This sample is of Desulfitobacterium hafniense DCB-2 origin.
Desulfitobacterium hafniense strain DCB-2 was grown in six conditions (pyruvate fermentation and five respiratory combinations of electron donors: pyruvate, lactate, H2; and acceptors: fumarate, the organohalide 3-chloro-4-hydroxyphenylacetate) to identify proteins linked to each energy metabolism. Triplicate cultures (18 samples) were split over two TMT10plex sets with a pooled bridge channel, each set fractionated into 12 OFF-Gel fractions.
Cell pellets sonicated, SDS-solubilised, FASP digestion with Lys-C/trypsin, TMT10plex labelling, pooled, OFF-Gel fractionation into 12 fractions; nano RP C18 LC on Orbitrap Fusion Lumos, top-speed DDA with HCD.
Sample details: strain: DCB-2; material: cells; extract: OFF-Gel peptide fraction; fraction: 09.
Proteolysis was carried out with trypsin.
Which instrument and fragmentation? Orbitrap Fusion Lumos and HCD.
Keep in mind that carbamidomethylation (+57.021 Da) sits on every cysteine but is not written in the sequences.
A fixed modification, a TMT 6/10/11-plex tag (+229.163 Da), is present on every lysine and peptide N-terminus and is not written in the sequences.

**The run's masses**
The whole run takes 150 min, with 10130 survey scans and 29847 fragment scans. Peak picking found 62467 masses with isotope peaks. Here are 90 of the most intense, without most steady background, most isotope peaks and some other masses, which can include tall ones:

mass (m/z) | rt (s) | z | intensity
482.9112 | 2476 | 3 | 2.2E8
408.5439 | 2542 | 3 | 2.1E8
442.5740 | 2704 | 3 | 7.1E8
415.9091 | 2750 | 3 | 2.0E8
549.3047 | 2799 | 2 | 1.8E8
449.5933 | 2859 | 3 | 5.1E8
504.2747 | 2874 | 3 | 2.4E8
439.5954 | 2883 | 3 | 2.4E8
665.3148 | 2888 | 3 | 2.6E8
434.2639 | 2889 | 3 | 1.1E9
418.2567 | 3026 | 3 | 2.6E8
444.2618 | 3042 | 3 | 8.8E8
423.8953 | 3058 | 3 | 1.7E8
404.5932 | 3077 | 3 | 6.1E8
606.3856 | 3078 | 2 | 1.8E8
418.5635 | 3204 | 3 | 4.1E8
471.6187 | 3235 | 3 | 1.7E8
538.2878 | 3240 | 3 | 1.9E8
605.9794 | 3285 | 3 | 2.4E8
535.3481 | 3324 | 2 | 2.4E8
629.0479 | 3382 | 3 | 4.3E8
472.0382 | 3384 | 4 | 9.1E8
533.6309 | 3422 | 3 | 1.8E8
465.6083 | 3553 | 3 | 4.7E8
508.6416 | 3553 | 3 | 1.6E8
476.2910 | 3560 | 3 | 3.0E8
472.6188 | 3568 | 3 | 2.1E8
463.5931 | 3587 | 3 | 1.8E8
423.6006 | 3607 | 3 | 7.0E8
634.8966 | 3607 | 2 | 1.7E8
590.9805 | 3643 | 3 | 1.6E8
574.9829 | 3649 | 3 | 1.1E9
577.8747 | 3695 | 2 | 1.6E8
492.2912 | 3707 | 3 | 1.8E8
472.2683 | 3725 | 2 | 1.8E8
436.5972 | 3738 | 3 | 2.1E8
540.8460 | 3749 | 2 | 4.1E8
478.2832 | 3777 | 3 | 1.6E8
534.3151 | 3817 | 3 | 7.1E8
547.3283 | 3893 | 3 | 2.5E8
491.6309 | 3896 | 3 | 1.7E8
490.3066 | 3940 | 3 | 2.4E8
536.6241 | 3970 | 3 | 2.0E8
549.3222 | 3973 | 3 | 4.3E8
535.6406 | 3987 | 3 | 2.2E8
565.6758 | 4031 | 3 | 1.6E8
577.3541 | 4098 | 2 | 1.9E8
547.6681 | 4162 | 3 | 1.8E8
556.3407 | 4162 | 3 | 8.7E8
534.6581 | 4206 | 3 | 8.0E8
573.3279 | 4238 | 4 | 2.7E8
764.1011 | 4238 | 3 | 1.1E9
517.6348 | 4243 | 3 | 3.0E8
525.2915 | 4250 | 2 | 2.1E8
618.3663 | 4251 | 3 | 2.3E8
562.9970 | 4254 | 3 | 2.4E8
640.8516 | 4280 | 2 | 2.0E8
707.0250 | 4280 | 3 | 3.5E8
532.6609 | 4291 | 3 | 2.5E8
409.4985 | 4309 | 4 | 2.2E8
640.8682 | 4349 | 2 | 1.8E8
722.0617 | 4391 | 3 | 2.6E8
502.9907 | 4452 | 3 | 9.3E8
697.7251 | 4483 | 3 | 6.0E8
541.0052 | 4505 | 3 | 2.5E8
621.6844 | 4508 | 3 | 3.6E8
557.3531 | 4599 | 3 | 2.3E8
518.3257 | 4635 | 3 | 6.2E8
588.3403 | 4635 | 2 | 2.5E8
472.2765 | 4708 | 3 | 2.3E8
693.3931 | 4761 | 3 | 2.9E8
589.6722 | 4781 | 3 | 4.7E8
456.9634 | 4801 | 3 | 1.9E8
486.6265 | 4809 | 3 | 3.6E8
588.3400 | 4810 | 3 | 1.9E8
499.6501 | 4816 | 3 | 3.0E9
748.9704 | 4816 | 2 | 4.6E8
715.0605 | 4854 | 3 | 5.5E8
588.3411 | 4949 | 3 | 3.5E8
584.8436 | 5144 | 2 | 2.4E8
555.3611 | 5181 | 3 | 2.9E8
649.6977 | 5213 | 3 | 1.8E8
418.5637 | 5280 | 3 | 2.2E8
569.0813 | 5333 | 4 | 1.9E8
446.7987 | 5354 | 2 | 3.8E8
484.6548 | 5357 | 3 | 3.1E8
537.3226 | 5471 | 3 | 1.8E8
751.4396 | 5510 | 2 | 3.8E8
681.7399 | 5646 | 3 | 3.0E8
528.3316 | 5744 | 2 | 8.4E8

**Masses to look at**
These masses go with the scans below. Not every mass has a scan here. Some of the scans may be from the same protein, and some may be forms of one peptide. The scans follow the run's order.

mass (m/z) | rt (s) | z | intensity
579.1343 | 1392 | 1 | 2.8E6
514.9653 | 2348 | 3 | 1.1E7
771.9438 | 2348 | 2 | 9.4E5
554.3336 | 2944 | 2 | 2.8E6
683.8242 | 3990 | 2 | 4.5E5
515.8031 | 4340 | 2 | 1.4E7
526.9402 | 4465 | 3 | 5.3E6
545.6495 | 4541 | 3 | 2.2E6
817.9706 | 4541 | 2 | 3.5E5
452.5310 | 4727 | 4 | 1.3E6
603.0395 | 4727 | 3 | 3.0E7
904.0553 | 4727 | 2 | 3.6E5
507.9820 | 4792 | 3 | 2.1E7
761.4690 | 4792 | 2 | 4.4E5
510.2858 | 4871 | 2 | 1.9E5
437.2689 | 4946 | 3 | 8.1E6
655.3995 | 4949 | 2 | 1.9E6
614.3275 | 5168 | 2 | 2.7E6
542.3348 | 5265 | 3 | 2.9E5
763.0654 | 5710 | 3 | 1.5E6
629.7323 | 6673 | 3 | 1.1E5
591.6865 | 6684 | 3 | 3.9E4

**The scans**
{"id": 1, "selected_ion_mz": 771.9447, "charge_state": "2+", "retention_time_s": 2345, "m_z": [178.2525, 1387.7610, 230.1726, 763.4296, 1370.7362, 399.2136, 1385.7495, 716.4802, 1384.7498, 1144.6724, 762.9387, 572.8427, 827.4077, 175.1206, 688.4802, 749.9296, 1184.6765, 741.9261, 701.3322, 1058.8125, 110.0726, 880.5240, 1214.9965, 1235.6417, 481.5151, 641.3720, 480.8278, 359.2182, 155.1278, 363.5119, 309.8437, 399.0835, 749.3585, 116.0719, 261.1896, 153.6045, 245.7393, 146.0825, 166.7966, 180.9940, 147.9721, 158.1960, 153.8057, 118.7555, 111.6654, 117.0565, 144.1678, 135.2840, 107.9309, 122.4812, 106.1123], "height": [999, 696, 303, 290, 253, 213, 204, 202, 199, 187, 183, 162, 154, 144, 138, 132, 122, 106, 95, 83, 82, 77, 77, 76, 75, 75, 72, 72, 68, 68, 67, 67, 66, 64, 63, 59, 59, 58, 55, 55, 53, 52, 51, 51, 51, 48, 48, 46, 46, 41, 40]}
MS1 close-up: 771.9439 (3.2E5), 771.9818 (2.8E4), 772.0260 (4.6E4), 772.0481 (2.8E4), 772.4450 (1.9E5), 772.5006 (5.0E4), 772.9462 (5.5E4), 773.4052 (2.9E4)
Peak annotations:
y1+ +R 175.1206
y3+ +HS 399.2136
y7+ 827.4077
y8+ +K 1184.6765
b1+ +E 359.2182
b2+ +K 716.4802
b6+ 1144.6724
b6++ 572.8427
b7++ +H 641.3720
a2+ 688.4802
prec-H2O++ 762.9387
prec-NH3++ 763.4296
immonium H 110.0726
tag ion 230.1726
Interpretation: EKPTTEHSR
Estimated confidence: 98%
Source protein: CheW protein (Dhaf_1611, B8FPD4)

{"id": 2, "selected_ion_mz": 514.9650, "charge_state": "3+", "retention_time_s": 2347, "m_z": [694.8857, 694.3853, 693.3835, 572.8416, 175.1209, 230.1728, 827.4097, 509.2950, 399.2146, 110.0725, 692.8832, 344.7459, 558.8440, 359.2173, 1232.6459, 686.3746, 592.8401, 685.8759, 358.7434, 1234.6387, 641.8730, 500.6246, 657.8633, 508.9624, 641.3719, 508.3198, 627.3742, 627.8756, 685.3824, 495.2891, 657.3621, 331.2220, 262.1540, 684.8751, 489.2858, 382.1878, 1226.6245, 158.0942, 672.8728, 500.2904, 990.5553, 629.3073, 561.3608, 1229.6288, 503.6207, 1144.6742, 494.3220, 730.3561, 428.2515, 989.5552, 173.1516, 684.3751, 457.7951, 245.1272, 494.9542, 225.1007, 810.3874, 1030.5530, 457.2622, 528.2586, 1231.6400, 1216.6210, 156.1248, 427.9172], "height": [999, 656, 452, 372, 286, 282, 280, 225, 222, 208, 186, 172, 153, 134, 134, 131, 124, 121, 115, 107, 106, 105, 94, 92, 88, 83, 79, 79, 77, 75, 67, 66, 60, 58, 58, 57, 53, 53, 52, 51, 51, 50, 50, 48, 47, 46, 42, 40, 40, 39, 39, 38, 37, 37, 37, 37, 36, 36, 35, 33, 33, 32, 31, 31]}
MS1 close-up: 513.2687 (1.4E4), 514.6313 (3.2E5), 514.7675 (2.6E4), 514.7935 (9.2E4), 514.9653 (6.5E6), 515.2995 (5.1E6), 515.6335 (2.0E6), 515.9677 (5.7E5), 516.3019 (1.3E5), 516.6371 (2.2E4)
The same neutral mass as scan 1, at another charge and at about the same time. Recurring here: that scan's b1+, b6+, b6++, b7++, y1+, y3+ and y7+.
Peak annotations:
y1+ +R 175.1209
y2+ +S 262.1540
y3+ +H 399.2146
y4+ +E 528.2586
y5+ +T 629.3073
y6+ +T 730.3561
y7+ +P 827.4097
y8++ +K 592.8401
b1+ +E 359.2173
b2++ +K 358.7434
b4++ +PT 457.7951
b5++ +T 508.3198
b6+ +E 1144.6742
b6++ 572.8416
b7++ +H 641.3719
y1-NH3+ 158.0942
y2-NH3+ 245.1272
y3-NH3+ 382.1878
y7-NH3+ 810.3874
a1+ 331.2220
prec-H2O+++ 508.9624
prec-NH3+++ 509.2950
immonium H 110.0725
tag ion 230.1728
b7++ isotope 641.8730
Interpretation: EKPTTEHSR
Estimated confidence: 99%
Source protein: CheW protein (Dhaf_1611, B8FPD4)

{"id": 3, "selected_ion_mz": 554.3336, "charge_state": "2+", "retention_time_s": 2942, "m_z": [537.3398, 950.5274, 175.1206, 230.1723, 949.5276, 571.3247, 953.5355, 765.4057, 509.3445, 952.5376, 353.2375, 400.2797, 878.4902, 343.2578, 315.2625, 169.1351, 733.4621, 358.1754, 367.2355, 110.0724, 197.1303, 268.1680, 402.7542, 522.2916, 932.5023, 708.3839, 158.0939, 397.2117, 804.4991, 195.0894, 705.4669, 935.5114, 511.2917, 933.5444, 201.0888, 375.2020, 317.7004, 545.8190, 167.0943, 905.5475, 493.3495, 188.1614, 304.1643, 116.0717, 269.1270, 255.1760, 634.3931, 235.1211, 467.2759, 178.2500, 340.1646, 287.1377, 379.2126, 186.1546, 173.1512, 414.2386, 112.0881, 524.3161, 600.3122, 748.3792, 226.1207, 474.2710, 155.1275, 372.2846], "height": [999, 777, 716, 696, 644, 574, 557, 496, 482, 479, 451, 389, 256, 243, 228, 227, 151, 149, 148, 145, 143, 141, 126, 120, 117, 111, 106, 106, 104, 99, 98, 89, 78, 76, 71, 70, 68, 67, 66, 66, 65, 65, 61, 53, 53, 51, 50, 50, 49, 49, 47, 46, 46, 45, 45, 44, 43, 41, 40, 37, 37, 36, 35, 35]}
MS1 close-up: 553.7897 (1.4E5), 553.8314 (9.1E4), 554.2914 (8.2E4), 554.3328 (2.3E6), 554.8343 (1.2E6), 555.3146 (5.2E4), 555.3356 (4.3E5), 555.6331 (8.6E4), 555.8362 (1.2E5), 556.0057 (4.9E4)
Peak annotations:
y1+ +R 175.1206
y2+ +E 304.1643
y3+ +A 375.2020
y4+ +V 474.2710
y5+ +P 571.3247
y6+ +H 708.3839
y7+ +G 765.4057
b1+ +L 343.2578
b2+ +G 400.2797
b3+ +H 537.3398
b4+ +P 634.3931
b4++ 317.7004
b5+ +V 733.4621
b5++ 367.2355
b6+ +A 804.4991
b6++ 402.7542
b7+ +E 933.5444
b7++ 467.2759
y1-NH3+ 158.0939
y2-NH3+ 287.1377
y3-NH3+ 358.1754
y7-NH3+ 748.3792
a1+ 315.2625
a2+ 372.2846
a3+ 509.3445
a5+ 705.4669
a7+ 905.5475
prec-NH3++ 545.8190
internal-GH-CO 167.0943
internal-PV-CO 169.1351
internal-GH 195.0894
internal-PV 197.1303
internal-AE 201.0888
internal-HP 235.1211
internal-PVA 268.1680
internal-PVAE 397.2117
immonium H 110.0724
immonium R-NH3 112.0881
tag ion 230.1723
Interpretation: LGHPVAER
Estimated confidence: 99%
Source protein: N-acetylglucosaminyldiphosphoundecaprenol N-acetyl-beta-D-mannosaminyltransferase (Dhaf_4762, B8FZ05)

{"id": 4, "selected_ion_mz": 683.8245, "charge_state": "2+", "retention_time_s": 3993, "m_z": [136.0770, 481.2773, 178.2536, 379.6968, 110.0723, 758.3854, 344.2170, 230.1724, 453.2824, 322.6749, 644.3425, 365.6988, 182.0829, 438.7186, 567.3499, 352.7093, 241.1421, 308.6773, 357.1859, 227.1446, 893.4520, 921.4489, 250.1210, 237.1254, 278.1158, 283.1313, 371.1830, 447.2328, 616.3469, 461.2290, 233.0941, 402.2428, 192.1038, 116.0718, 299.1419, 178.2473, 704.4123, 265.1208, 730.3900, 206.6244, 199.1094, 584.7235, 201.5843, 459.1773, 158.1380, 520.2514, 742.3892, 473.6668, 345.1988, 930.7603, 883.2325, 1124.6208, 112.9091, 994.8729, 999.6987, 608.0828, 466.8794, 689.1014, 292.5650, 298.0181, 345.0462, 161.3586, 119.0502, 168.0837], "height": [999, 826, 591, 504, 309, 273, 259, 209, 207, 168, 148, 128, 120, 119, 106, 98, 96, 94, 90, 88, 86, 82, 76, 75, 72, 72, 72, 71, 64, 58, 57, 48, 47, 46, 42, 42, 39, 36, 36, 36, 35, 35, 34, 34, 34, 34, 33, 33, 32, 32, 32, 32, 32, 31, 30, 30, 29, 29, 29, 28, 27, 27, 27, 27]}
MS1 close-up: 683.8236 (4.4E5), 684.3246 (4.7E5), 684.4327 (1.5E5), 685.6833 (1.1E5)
Peak annotations:
y1+ +Y 182.0829
y2+ +T 283.1313
b1+ +N 344.2170
b2+ +H 481.2773
b3+ +Y 644.3425
b4+ +N 758.3854
b4++ 379.6968
b5+ +Y 921.4489
b5++ 461.2290
y2-H2O+ 265.1208
b4-NH3++ 371.1830
a2+ 453.2824
a3+ 616.3469
a4+ 730.3900
a5+ 893.4520
internal-YN-CO 250.1210
internal-YN 278.1158
immonium H 110.0723
immonium Y 136.0770
tag ion 230.1724
Interpretation: NHYNYYTY
Estimated confidence: 99%
Source protein: Phage-related replication protein (Dhaf_0939, B8FYB5)

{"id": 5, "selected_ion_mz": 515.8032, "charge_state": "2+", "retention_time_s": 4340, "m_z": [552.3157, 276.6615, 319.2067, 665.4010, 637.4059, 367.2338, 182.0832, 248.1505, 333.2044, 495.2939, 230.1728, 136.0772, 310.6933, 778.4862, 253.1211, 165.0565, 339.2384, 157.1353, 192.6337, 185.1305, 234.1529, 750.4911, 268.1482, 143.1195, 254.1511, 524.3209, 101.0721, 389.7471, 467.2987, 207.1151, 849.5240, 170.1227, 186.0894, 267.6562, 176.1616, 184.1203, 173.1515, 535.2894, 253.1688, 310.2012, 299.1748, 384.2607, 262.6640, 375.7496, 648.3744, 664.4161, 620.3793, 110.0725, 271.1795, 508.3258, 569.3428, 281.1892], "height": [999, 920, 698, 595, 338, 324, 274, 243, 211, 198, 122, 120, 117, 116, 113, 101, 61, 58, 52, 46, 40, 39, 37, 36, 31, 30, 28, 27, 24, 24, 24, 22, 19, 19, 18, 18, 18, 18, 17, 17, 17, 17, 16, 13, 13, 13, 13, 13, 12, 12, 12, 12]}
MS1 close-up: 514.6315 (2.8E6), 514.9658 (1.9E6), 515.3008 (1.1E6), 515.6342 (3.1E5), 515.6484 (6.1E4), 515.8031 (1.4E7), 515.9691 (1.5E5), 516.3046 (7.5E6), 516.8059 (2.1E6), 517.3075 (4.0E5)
Peak annotations:
y1+ +Y 182.0832
y2+ +A 253.1211
b1+ +H 367.2338
b2+ +Q 495.2939
b3+ +G 552.3157
b4+ +I 665.4010
b4++ 333.2044
b5+ +L 778.4862
b5++ 389.7471
b6+ +A 849.5240
b3-NH3+ 535.2894
b4-NH3+ 648.3744
a1+ 339.2384
a2+ 467.2987
a3+ 524.3209
a4+ 637.4059
a5+ 750.4911
internal-LA-CO 157.1353
internal-LA 185.1305
internal-QG 186.0894
internal-QGI 299.1748
immonium Q 101.0721
immonium H 110.0725
immonium Y 136.0772
tag ion 230.1728
Interpretation: HQGILAY
Estimated confidence: 99%
Source protein: RNA methyltransferase, TrmH family, group 3 (Dhaf_0401, B8G1U5)

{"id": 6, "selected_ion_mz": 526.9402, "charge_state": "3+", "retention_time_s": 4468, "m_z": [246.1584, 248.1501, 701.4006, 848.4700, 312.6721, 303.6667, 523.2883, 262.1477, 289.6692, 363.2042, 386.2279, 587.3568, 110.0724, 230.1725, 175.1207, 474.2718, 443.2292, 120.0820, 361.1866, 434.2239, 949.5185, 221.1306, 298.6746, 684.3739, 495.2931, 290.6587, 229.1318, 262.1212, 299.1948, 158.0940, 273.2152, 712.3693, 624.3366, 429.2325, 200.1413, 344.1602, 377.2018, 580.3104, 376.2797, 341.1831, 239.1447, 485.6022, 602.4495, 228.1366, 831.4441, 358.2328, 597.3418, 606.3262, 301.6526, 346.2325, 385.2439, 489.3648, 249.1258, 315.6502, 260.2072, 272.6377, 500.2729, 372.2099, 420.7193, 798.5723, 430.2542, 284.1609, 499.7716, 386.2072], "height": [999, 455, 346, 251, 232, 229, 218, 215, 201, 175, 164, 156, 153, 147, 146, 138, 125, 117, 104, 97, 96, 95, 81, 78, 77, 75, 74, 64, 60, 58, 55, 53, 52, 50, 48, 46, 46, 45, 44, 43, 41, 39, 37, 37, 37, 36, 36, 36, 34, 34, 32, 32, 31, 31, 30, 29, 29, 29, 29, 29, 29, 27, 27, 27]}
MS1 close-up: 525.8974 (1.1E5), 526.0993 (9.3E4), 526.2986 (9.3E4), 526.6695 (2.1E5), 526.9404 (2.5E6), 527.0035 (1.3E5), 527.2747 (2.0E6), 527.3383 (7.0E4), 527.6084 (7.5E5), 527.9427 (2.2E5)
Peak annotations:
y1+ +R 175.1207
y2+ +A 246.1584
y3+ +D 361.1866
y4+ +L 474.2718
y5+ +L 587.3568
y6+ +N 701.4006
y7+ +F 848.4700
y8+ +T 949.5185
b3++ +CSH[+15.9949] 315.6502
y1-NH3+ 158.0940
y2-NH3+ 229.1318
y3-NH3+ 344.1602
y6-NH3+ 684.3739
y7-NH3+ 831.4441
internal-NL-CO 200.1413
internal-TF-CO 221.1306
internal-NL 228.1366
internal-TF 249.1258
internal-FN 262.1212
immonium H 110.0724
immonium F 120.0820
tag ion 230.1725
Interpretation: CSH[+15.9949]TFNLLDAR
Estimated confidence: 75%
Also possible: another sequence or form (25%)
Source protein: Glycine--tRNA ligase alpha subunit (glyQ, B8FUJ1), if the peptide is right

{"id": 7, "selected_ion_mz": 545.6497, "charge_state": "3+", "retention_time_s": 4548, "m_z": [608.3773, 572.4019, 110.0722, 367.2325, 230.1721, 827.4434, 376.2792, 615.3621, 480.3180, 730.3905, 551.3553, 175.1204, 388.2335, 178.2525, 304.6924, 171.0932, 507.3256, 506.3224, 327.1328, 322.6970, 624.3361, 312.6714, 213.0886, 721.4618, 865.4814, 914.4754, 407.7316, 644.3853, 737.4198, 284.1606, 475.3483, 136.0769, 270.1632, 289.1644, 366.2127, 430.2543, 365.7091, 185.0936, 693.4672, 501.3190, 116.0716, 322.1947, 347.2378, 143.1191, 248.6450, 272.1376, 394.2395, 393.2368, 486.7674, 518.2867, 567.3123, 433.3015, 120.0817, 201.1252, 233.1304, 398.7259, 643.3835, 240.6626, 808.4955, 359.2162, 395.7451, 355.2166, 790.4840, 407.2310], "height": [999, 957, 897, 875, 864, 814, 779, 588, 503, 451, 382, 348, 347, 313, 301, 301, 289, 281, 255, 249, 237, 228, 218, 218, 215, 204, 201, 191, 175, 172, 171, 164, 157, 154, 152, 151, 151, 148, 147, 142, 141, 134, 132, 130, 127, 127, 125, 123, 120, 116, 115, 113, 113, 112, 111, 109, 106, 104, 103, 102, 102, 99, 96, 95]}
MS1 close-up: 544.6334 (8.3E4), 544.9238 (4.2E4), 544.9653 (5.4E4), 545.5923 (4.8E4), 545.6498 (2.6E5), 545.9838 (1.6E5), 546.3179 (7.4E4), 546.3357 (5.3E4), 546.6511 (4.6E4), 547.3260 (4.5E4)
Peak annotations:
y1+ +R 175.1204
y2+ +N 289.1644
y3+ +V 388.2335
y4+ +I 501.3190
y5+ +N 615.3621
y6+ +D 730.3905
y7+ +P 827.4434
y8+ +S 914.4754
b1+ +H 367.2325
b2+ +L 480.3180
b2++ 240.6626
b3+ +A 551.3553
b4+ +G 608.3773
b4++ 304.6924
b5+ +L 721.4618
b6+ +S 808.4955
y2-NH3+ 272.1376
b6-H2O+ 790.4840
b6-H2O++ 395.7451
a5+ 693.4672
internal-SP 185.0936
internal-LS 201.1252
internal-PD 213.0886
internal-PDN 327.1328
immonium H 110.0722
tag ion 230.1721
Interpretation: HLAGLSPDNIVNR
Estimated confidence: 99%
Source protein: Phage-related replication protein (Dhaf_0939, B8FYB5)

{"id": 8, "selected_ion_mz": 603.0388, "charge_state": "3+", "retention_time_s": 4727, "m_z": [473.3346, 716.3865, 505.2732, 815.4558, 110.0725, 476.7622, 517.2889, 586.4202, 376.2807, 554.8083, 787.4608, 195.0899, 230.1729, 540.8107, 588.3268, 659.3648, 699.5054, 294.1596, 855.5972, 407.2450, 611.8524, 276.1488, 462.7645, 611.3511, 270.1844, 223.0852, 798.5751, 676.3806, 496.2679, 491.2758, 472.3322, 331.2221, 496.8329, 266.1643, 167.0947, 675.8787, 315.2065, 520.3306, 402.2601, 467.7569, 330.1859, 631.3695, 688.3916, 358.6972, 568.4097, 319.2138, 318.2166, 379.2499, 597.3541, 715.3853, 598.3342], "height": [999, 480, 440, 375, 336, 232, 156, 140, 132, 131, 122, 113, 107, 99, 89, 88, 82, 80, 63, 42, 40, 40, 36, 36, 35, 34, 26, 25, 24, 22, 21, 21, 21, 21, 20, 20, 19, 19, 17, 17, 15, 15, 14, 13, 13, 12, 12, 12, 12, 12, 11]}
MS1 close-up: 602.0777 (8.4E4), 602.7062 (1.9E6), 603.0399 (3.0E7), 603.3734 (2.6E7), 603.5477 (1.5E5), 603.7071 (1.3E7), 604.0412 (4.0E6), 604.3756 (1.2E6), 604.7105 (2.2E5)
Peak annotations:
y1+ +K 376.2807
y2+ +P 473.3346
y3+ +I 586.4202
y4+ +I 699.5054
y5+ +V 798.5751
y6+ +G 855.5972
y7++ +H 496.8329
b1+ +T 331.2221
b2+ +A 402.2601
b3+ +D 517.2889
b4+ +A 588.3268
b5+ +A 659.3648
b6+ +G 716.3865
b7+ +V 815.4558
b8++ +H 476.7622
b9++ +G 505.2732
b10++ +V 554.8083
b11++ +I 611.3511
y3-H2O+ 568.4097
b8-H2O++ 467.7569
b9-H2O++ 496.2679
a5+ 631.3695
a6+ 688.3916
a7+ 787.4608
internal-HG-CO 167.0947
internal-HG 195.0899
internal-GVI 270.1844
internal-GVH 294.1596
internal-HGVI 407.2450
immonium H 110.0725
tag ion 230.1729
b11++ isotope 611.8524
Interpretation: TADAAGVHGVIIPK
Estimated confidence: 99%
Source protein: RNA methyltransferase, TrmH family, group 3 (Dhaf_0401, B8G1U5)

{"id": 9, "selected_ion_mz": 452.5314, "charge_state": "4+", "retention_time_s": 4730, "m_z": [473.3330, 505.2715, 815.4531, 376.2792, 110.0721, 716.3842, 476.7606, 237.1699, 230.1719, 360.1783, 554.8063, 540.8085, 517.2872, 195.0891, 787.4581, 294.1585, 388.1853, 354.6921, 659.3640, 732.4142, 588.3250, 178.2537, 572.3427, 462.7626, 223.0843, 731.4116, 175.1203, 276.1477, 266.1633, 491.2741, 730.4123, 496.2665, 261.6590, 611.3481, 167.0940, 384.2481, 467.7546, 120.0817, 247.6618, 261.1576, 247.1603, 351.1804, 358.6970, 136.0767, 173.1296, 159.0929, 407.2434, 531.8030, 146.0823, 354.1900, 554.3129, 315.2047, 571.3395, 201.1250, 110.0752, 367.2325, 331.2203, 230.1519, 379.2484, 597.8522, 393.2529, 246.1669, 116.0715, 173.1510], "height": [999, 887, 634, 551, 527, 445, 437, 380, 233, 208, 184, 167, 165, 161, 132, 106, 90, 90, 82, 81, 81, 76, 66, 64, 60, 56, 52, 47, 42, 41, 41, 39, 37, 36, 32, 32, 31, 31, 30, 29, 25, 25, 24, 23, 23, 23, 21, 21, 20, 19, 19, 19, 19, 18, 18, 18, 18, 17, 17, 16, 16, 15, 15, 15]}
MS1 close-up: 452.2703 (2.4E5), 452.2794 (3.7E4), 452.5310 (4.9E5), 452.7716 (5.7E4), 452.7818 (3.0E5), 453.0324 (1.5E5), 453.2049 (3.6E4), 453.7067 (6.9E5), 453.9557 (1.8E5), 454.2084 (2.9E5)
The same neutral mass as scan 8, in a different charge state and at about the same time. Shared peaks include that scan's b6+, b7+, b8++, b9++, b10++, b11++, y1+ and y2+.
Peak annotations:
y1+ +K 376.2792
y2+ +P 473.3330
y2++ 237.1699
b1+ +T 331.2203
b3+ +AD 517.2872
b4+ +A 588.3250
b5+ +A 659.3640
b6+ +G 716.3842
b7+ +V 815.4531
b8++ +H 476.7606
b9++ +G 505.2715
b10++ +V 554.8063
b11++ +I 611.3481
b2-H2O+ 384.2481
b8-H2O++ 467.7546
b9-H2O++ 496.2665
a7+ 787.4581
internal-HG-CO 167.0940
internal-HG 195.0891
internal-GVH 294.1585
internal-GVHG 351.1804
internal-HGVI 407.2434
immonium H 110.0721
tag ion 230.1719
Interpretation: TADAAGVHGVIIPK
Estimated confidence: 99%
Source protein: RNA methyltransferase, TrmH family, group 3 (Dhaf_0401, B8G1U5)

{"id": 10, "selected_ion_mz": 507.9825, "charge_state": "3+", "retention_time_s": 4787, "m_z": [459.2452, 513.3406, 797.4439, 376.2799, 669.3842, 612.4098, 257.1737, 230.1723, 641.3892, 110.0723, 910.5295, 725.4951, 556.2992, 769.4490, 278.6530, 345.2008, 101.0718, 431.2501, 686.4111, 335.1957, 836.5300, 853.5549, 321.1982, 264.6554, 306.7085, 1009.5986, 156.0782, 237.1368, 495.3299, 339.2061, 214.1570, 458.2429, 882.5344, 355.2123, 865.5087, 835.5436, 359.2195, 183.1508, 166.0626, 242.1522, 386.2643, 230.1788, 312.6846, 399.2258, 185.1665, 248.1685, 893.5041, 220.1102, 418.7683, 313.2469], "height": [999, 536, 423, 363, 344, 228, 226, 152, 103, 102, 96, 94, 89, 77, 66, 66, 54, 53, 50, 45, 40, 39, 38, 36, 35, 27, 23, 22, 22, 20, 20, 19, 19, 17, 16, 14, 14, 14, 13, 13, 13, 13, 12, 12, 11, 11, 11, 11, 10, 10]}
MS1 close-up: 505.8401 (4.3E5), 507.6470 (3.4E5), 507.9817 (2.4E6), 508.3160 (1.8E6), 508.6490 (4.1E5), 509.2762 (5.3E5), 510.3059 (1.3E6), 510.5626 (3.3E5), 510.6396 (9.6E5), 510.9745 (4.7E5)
Peak annotations:
y1+ +K 376.2799
y2+ +H 513.3406
y2++ 257.1737
y3+ +V 612.4098
y3++ 306.7085
y4+ +I 725.4951
y5+ +Q 853.5549
b1+ +D 345.2008
b2+ +N 459.2452
b3+ +P 556.2992
b4+ +L 669.3842
b5+ +Q 797.4439
b6+ +I 910.5295
b7+ +V 1009.5986
y2-H2O+ 495.3299
y5-NH3+ 836.5300
y5-NH3++ 418.7683
b6-NH3+ 893.5041
a2+ 431.2501
a4+ 641.3892
a5+ 769.4490
a6+ 882.5344
internal-LQ-CO 214.1570
internal-VH 237.1368
internal-LQ 242.1522
internal-PLQ 339.2061
immonium Q 101.0718
immonium H 110.0723
tag ion 230.1723
Interpretation: DNPLQIVHK
Estimated confidence: 99%
Source protein: Beta-lactamase domain protein (Dhaf_1187, B8G130)

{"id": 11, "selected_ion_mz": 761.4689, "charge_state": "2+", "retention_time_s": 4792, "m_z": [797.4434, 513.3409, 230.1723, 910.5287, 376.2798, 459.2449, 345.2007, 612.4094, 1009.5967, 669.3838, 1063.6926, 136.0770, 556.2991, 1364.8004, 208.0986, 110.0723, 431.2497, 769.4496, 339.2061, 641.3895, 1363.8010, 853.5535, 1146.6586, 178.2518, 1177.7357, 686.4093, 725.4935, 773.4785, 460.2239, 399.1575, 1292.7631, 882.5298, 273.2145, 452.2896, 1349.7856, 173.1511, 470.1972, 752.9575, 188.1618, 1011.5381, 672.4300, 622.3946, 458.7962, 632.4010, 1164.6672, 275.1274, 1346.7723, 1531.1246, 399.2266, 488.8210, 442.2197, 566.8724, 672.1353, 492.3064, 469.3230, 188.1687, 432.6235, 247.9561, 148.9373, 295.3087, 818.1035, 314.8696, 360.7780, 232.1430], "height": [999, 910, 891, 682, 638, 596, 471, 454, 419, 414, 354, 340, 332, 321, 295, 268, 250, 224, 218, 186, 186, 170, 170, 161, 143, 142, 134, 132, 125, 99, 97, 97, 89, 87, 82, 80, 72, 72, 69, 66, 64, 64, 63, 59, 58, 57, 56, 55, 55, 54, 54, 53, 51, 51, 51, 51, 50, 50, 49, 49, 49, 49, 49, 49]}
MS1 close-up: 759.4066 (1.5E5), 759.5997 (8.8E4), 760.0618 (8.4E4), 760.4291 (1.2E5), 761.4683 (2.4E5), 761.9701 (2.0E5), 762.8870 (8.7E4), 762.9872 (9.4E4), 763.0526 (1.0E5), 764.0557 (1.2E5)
Same neutral mass as scan 10, in a different charge state and at about the same time. Recurring here: scan 10's b5+, b6+, b7+, y1+, y2+, y3+, y4+ and y5+.
Peak annotations:
y1+ +K 376.2798
y2+ +H 513.3409
y3+ +V 612.4094
y4+ +I 725.4935
y5+ +Q 853.5535
y7+ +PL 1063.6926
y8+ +N 1177.7357
b1+ +D 345.2007
b2+ +N 459.2449
b3+ +P 556.2991
b4+ +L 669.3838
b5+ +Q 797.4434
b6+ +I 910.5287
b7+ +V 1009.5967
b8+ +H 1146.6586
b2-NH3+ 442.2197
a2+ 431.2497
a4+ 641.3895
a5+ 769.4496
a6+ 882.5298
prec-NH3++ 752.9575
internal-PLQ 339.2061
internal-PLQI 452.2896
immonium H 110.0723
tag ion 230.1723
Interpretation: DNPLQIVHK
Estimated confidence: 99%
Source protein: Beta-lactamase domain protein (Dhaf_1187, B8G130)

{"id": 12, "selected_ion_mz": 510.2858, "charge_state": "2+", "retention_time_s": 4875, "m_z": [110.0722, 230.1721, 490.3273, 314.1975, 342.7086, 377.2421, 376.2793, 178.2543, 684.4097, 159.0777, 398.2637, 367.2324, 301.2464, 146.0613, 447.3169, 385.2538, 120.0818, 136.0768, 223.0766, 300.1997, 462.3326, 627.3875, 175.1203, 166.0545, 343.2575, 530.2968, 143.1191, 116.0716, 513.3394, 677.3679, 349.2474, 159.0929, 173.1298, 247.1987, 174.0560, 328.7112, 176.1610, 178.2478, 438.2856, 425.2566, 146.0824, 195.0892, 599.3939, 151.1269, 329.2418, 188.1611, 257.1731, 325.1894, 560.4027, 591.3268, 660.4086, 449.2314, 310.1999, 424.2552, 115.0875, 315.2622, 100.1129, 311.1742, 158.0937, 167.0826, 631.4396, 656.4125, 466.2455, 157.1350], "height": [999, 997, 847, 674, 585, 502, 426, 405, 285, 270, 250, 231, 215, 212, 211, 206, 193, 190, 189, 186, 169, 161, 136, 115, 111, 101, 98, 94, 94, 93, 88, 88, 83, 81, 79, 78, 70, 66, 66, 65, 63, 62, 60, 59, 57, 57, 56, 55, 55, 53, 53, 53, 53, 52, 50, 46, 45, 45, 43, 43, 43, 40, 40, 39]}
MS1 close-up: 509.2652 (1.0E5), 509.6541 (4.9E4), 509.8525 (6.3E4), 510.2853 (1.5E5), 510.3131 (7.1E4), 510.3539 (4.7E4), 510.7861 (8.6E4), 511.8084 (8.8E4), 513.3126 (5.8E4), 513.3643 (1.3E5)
Peak annotations:
y1+ +M[+15.9949] 166.0545
y2+ +G 223.0766
b1+ +F 377.2421
b2+ +I 490.3273
b3+ +H 627.3875
b4+ +G 684.4097
b4++ 342.7086
y2-CH4SO+ 159.0777
y5-CH4SO+ 466.2455
a1+ 349.2474
a2+ 462.3326
a3+ 599.3939
a4+ 656.4125
immonium H 110.0722
immonium F 120.0818
tag ion 230.1721
Interpretation: FIHGIGM[+15.9949]
Estimated confidence: 99%
Source protein: CheW protein (Dhaf_1611, B8FPD4)

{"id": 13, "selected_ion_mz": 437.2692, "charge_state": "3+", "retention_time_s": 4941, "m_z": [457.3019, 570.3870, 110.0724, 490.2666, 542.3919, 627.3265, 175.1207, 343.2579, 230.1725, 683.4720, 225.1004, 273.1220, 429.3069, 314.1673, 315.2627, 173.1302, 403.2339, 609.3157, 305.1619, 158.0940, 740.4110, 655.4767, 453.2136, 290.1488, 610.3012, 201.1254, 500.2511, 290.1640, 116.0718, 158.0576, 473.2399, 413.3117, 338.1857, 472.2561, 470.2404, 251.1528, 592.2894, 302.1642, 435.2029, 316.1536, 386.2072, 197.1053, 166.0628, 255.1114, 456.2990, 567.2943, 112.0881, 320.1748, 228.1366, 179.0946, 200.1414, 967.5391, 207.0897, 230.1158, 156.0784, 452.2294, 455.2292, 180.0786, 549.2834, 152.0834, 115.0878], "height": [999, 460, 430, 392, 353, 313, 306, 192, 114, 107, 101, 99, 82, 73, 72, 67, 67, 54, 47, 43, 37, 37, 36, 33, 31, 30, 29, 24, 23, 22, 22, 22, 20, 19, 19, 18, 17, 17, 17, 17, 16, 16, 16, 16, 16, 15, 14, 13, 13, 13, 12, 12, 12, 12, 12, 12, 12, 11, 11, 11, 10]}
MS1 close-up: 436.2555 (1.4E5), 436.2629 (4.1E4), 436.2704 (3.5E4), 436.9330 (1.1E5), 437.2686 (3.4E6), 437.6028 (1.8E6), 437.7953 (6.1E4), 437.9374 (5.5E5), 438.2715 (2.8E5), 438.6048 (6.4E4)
Peak annotations:
y1+ +R 175.1207
y2+ +D 290.1488
y3+ +L 403.2339
y4+ +S 490.2666
y5+ +H 627.3265
y5++ 314.1673
y6+ +I 740.4110
y8+ +NL 967.5391
b1+ +I 343.2579
b2+ +N 457.3019
b3+ +L 570.3870
b4+ +I 683.4720
y1-NH3+ 158.0940
y2-NH3+ 273.1220
y3-NH3+ 386.2072
y4-H2O+ 472.2561
y4-NH3+ 473.2399
y5-H2O+ 609.3157
y5-NH3+ 610.3012
y5-H2O++ 305.1619
a1+ 315.2627
a2+ 429.3069
a3+ 542.3919
a4+ 655.4767
internal-SL-CO 173.1302
internal-HS-CO 197.1053
internal-NL-CO 200.1414
internal-SL 201.1254
internal-HS-H2O 207.0897
internal-HS 225.1004
internal-NL 228.1366
internal-IH 251.1528
internal-SLD 316.1536
internal-IHS-H2O 320.1748
internal-IHS 338.1857
internal-HSLD 453.2136
immonium H 110.0724
immonium R-NH3 112.0881
tag ion 230.1725
Interpretation: INLIHSLDR
Estimated confidence: 99%
Source protein: Pyridoxal phosphate homeostasis protein (Dhaf_4047, B8FT41)

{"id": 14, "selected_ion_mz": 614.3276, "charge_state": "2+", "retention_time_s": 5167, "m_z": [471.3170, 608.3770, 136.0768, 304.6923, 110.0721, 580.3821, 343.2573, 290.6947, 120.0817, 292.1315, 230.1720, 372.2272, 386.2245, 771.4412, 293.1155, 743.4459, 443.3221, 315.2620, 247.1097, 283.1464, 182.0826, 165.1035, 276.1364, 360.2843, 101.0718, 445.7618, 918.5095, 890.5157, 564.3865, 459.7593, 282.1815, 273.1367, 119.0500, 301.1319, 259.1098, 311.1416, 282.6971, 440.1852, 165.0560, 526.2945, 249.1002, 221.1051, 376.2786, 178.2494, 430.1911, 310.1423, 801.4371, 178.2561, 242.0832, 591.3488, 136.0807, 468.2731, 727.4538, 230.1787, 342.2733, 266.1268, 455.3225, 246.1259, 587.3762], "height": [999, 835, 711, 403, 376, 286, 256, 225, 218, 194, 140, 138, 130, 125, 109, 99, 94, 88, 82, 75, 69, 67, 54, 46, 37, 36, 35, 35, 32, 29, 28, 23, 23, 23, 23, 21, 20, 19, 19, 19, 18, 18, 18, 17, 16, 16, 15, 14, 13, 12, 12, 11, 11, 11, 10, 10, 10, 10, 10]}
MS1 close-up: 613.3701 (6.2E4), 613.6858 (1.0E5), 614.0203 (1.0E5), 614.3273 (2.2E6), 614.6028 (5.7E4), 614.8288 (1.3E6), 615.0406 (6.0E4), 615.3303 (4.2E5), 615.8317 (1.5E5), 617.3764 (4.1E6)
Peak annotations:
y1+ +Y 182.0826
y2+ +Q 310.1423
b1+ +L 343.2573
b2+ +Q 471.3170
b3+ +H 608.3770
b4+ +Y 771.4412
b4++ 386.2245
b5+ +F 918.5095
b5++ 459.7593
y2-H2O+ 292.1315
y2-NH3+ 293.1155
y3-NH3+ 440.1852
b3-NH3+ 591.3488
a1+ 315.2620
a2+ 443.3221
a3+ 580.3821
a4+ 743.4459
a5+ 890.5157
internal-QH 266.1268
internal-HY-CO 273.1367
internal-FQ 276.1364
internal-YF-CO 283.1464
internal-HY 301.1319
internal-YF 311.1416
immonium Q 101.0718
immonium H 110.0721
immonium F 120.0817
immonium Y 136.0768
tag ion 230.1720
Interpretation: LQHYFQY
Estimated confidence: 98%
Source protein: Glycine--tRNA ligase alpha subunit (glyQ, B8FUJ1)

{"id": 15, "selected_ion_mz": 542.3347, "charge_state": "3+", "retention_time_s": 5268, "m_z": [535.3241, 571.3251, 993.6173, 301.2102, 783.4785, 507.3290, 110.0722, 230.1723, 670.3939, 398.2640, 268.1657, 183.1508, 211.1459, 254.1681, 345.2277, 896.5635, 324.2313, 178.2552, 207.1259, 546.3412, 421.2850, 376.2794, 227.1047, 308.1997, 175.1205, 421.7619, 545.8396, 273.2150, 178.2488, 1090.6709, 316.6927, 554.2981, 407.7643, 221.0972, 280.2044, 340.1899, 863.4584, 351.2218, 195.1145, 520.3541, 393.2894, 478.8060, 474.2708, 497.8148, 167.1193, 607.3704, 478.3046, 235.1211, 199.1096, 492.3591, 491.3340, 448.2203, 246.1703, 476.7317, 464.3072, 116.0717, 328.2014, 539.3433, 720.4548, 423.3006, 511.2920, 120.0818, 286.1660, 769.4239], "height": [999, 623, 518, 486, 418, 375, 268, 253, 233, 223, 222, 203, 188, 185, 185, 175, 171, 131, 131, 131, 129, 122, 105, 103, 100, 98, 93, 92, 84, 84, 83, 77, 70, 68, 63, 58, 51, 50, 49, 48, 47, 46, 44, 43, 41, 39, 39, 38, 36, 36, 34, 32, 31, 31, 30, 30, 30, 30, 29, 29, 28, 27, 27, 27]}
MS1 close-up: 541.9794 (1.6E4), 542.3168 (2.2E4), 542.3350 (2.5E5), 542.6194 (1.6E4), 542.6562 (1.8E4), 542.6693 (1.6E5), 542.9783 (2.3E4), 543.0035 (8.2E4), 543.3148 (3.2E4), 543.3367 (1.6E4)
Peak annotations:
y1+ +R 175.1205
y3+ +IG 345.2277
y4+ +E 474.2708
y5+ +P 571.3251
y5++ 286.1660
y6+ +V 670.3939
y7+ +L 783.4785
y8+ +I 896.5635
y9+ +P 993.6173
y10+ +P 1090.6709
y10++ 545.8396
b1+ +A 301.2102
b2+ +P 398.2640
b3+ +H 535.3241
b3++ 268.1657
b4++ +P 316.6927
b6++ +PI 421.7619
b7++ +L 478.3046
y3-NH3+ 328.2014
y5-NH3+ 554.2981
a1+ 273.2150
a3+ 507.3290
internal-PP-CO 167.1193
internal-PI-CO 183.1508
internal-PP 195.1145
internal-PE-CO 199.1096
internal-PH-CO 207.1259
internal-PI 211.1459
internal-PE 227.1047
internal-PH 235.1211
internal-PPI 308.1997
internal-PIL 324.2313
internal-PEI 340.1899
internal-PPIL 421.2850
internal-PILV 423.3006
internal-PPILV 520.3541
immonium H 110.0722
tag ion 230.1723
b7++ isotope 478.8060
Interpretation: APHPPILVPEIGR
Estimated confidence: 99%
Source protein: AMMECR1 domain protein (Dhaf_2680, B8FW94)

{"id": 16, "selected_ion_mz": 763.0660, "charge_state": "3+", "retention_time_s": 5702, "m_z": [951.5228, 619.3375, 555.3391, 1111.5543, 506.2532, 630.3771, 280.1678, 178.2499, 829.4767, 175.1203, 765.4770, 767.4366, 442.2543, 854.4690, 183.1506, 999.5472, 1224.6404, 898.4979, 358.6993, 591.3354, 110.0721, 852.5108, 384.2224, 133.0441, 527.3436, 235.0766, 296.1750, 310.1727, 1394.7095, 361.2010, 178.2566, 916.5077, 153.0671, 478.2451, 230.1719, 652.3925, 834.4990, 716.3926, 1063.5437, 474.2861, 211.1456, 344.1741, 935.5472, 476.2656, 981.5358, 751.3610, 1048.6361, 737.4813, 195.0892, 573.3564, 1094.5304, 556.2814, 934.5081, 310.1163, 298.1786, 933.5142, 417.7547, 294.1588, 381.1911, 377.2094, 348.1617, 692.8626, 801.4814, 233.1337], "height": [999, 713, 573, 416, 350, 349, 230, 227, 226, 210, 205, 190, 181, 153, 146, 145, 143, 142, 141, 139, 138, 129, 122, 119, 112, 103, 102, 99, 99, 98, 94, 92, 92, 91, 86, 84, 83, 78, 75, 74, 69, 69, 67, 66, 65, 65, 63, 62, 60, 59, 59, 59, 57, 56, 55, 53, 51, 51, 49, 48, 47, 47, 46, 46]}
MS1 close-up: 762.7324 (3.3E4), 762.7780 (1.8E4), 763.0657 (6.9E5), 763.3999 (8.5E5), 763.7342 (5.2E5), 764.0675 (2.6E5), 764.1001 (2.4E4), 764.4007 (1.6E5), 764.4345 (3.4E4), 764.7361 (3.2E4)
Peak annotations:
y1+ +R 175.1203
y2+ +W 361.2010
y3+ +I 474.2861
y4+ +V 573.3564
y5+ +G 630.3771
y6+ +H 767.4366
y6++ 384.2224
y7+ +S 854.4690
y8+ +P 951.5228
y8++ 476.2656
y9+ +C 1111.5543
y9++ 556.2814
y10+ +I 1224.6404
b1+ +M[+15.9949] 377.2094
b2+ +E 506.2532
b3+ +L 619.3375
b4+ +P 716.3926
b5+ +I 829.4767
b6+ +S 916.5077
b7+ +M[+15.9949] 1063.5437
y2-NH3+ 344.1741
y8-H2O+ 933.5142
y9-NH3+ 1094.5304
y12-CH4SO+ 1394.7095
b2-CH4SO+ 442.2543
b3-CH4SO+ 555.3391
b4-CH4SO+ 652.3925
b5-CH4SO+ 765.4770
b6-CH4SO+ 852.5108
b6-H2O+ 898.4979
b7-CH4SO+ 999.5472
a5+ 801.4814
internal-LP-CO 183.1506
internal-HG 195.0892
internal-LP 211.1456
internal-SM[+15.9949] 235.0766
internal-PIS-H2O 280.1678
internal-HGV 294.1588
internal-PIS 298.1786
internal-ISM[+15.9949] 348.1617
internal-SHGV 381.1911
internal-PSHGV 478.2451
immonium H 110.0721
immonium C(cam) 133.0441
tag ion 230.1719
Interpretation: M[+15.9949]ELPISM[+15.9949]ICPSHGVIWR
Estimated confidence: 99%
Source protein: Beta-lactamase domain protein (Dhaf_1187, B8G130)

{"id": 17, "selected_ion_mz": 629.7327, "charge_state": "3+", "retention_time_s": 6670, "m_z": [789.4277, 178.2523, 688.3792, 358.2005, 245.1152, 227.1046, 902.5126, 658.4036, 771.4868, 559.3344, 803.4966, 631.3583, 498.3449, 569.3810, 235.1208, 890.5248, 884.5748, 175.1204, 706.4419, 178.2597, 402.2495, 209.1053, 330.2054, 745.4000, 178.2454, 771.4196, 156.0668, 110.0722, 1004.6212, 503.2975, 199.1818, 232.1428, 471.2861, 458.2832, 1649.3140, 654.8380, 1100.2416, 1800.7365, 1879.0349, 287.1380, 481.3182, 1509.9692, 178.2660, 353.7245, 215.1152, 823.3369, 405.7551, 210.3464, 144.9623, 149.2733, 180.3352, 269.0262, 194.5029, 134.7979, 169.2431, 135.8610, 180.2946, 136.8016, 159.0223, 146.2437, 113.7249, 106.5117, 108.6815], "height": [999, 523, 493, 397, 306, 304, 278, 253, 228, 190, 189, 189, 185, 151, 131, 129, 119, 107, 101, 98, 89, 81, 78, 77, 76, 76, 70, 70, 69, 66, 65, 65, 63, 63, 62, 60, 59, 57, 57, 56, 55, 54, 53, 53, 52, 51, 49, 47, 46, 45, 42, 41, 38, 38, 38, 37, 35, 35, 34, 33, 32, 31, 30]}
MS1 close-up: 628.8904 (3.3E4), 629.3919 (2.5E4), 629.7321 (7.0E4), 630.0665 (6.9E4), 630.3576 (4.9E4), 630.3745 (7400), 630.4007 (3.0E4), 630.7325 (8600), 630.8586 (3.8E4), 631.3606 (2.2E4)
Peak annotations:
y1+ +R 175.1204
y4+ +PLL 498.3449
y5+ +A 569.3810
y6+ +H 706.4419
y6++ 353.7245
y7+ +P 803.4966
y7++ 402.2495
y8+ +S 890.5248
b2+ +ID 458.2832
b3+ +T 559.3344
b4+ +V 658.4036
b5+ +L 771.4868
b6+ +L 884.5748
y4-NH3+ 481.3182
immonium H 110.0722
Interpretation: IDTVLLISPHAPLLR
Estimated confidence: 99%
Source protein: AMMECR1 domain protein (Dhaf_2680, B8FW94)

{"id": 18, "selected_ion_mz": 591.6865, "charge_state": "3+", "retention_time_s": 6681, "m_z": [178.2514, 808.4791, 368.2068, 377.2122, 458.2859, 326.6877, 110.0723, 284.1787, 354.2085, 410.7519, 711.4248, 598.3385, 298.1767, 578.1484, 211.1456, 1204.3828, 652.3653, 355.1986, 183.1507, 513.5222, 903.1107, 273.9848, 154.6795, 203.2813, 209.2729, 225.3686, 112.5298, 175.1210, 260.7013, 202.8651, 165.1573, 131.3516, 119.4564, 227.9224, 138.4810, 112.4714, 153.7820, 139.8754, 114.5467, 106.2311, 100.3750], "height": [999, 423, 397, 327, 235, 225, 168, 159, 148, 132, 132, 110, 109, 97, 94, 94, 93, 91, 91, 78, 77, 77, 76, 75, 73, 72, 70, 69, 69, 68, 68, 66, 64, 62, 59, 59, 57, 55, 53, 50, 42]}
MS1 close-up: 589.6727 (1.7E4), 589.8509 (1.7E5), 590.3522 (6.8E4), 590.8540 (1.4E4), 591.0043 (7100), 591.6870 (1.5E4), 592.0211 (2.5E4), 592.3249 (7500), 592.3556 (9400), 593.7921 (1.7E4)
Peak annotations:
y1+ +R 175.1210
y4+ +YFL 598.3385
y5+ +L 711.4248
y6+ +P 808.4791
b2+ +LD 458.2859
b3++ +H 298.1767
b4+ +G 652.3653
b4++ 326.6877
b5++ +T 377.2122
b5-H2O++ 368.2068
internal-PL-CO 183.1507
internal-PL 211.1456
immonium H 110.0723
Interpretation: LDHGTLVPLYFLR
Estimated confidence: 99%
Source protein: AMMECR1 domain protein (Dhaf_2680, B8FW94)

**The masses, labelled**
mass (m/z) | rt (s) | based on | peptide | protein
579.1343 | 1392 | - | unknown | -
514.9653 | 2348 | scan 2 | EKPTTEHSR | CheW protein (B8FPD4)
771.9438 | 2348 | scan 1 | EKPTTEHSR | CheW protein (B8FPD4)
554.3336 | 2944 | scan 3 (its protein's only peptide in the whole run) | LGHPVAER | N-acetylglucosaminyldiphosphoundecaprenol N-acetyl-beta-D-mannosaminyltransferase (B8FZ05) (rests on one peptide)
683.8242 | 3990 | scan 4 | NHYNYYTY | Phage-related replication protein (B8FYB5)
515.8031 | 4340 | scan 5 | HQGILAY | RNA methyltransferase, TrmH family, group 3 (B8G1U5)
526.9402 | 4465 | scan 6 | CSH[+15.9949]TFNLLDAR (uncertain) | glyQ, if the peptide is right
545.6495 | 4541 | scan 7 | HLAGLSPDNIVNR | Phage-related replication protein (B8FYB5)
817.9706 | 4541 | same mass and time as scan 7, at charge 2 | HLAGLSPDNIVNR | Phage-related replication protein (B8FYB5)
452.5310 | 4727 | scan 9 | TADAAGVHGVIIPK | RNA methyltransferase, TrmH family, group 3 (B8G1U5)
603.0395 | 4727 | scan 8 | TADAAGVHGVIIPK | RNA methyltransferase, TrmH family, group 3 (B8G1U5)
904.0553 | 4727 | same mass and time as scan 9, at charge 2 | TADAAGVHGVIIPK | RNA methyltransferase, TrmH family, group 3 (B8G1U5)
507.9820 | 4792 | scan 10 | DNPLQIVHK | Beta-lactamase domain protein (B8G130)
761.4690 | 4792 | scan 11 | DNPLQIVHK | Beta-lactamase domain protein (B8G130)
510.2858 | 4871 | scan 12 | FIHGIGM[+15.9949] | CheW protein (B8FPD4)
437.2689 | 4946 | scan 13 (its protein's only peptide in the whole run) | INLIHSLDR | Pyridoxal phosphate homeostasis protein (B8FT41) (rests on one peptide)
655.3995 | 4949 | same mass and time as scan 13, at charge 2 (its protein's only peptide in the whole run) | INLIHSLDR | Pyridoxal phosphate homeostasis protein (B8FT41) (rests on one peptide)
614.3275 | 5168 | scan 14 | LQHYFQY | glyQ
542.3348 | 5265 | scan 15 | APHPPILVPEIGR | AMMECR1 domain protein (B8FW94)
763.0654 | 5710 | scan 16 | M[+15.9949]ELPISM[+15.9949]ICPSHGVIWR | Beta-lactamase domain protein (B8G130)
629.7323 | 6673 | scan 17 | IDTVLLISPHAPLLR | AMMECR1 domain protein (B8FW94)
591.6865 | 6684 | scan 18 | LDHGTLVPLYFLR | AMMECR1 domain protein (B8FW94)

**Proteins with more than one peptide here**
- Scans 1, 2 and 12: 2 peptides of CheW protein (Dhaf_1611, B8FPD4). These scans cover residues 63-71 and 113-119 of its 141 residues.
- Scans 4 and 7: 2 peptides of Phage-related replication protein (Dhaf_0939, B8FYB5). These scans cover residues 100-107 and 183-195 of its 237 residues.
- Scans 5, 8 and 9: 2 peptides of RNA methyltransferase, TrmH family, group 3 (Dhaf_0401, B8G1U5). These scans cover residues 67-73 and 116-129 of its 246 residues.
- Scans 10, 11 and 16: 2 peptides of Beta-lactamase domain protein (Dhaf_1187, B8G130). These scans cover residues 214-239 of its 396 residues.
- Scans 15, 17 and 18: 3 peptides of AMMECR1 domain protein (Dhaf_2680, B8FW94). These scans cover residues 9-21, 46-60 and 111-123 of its 420 residues.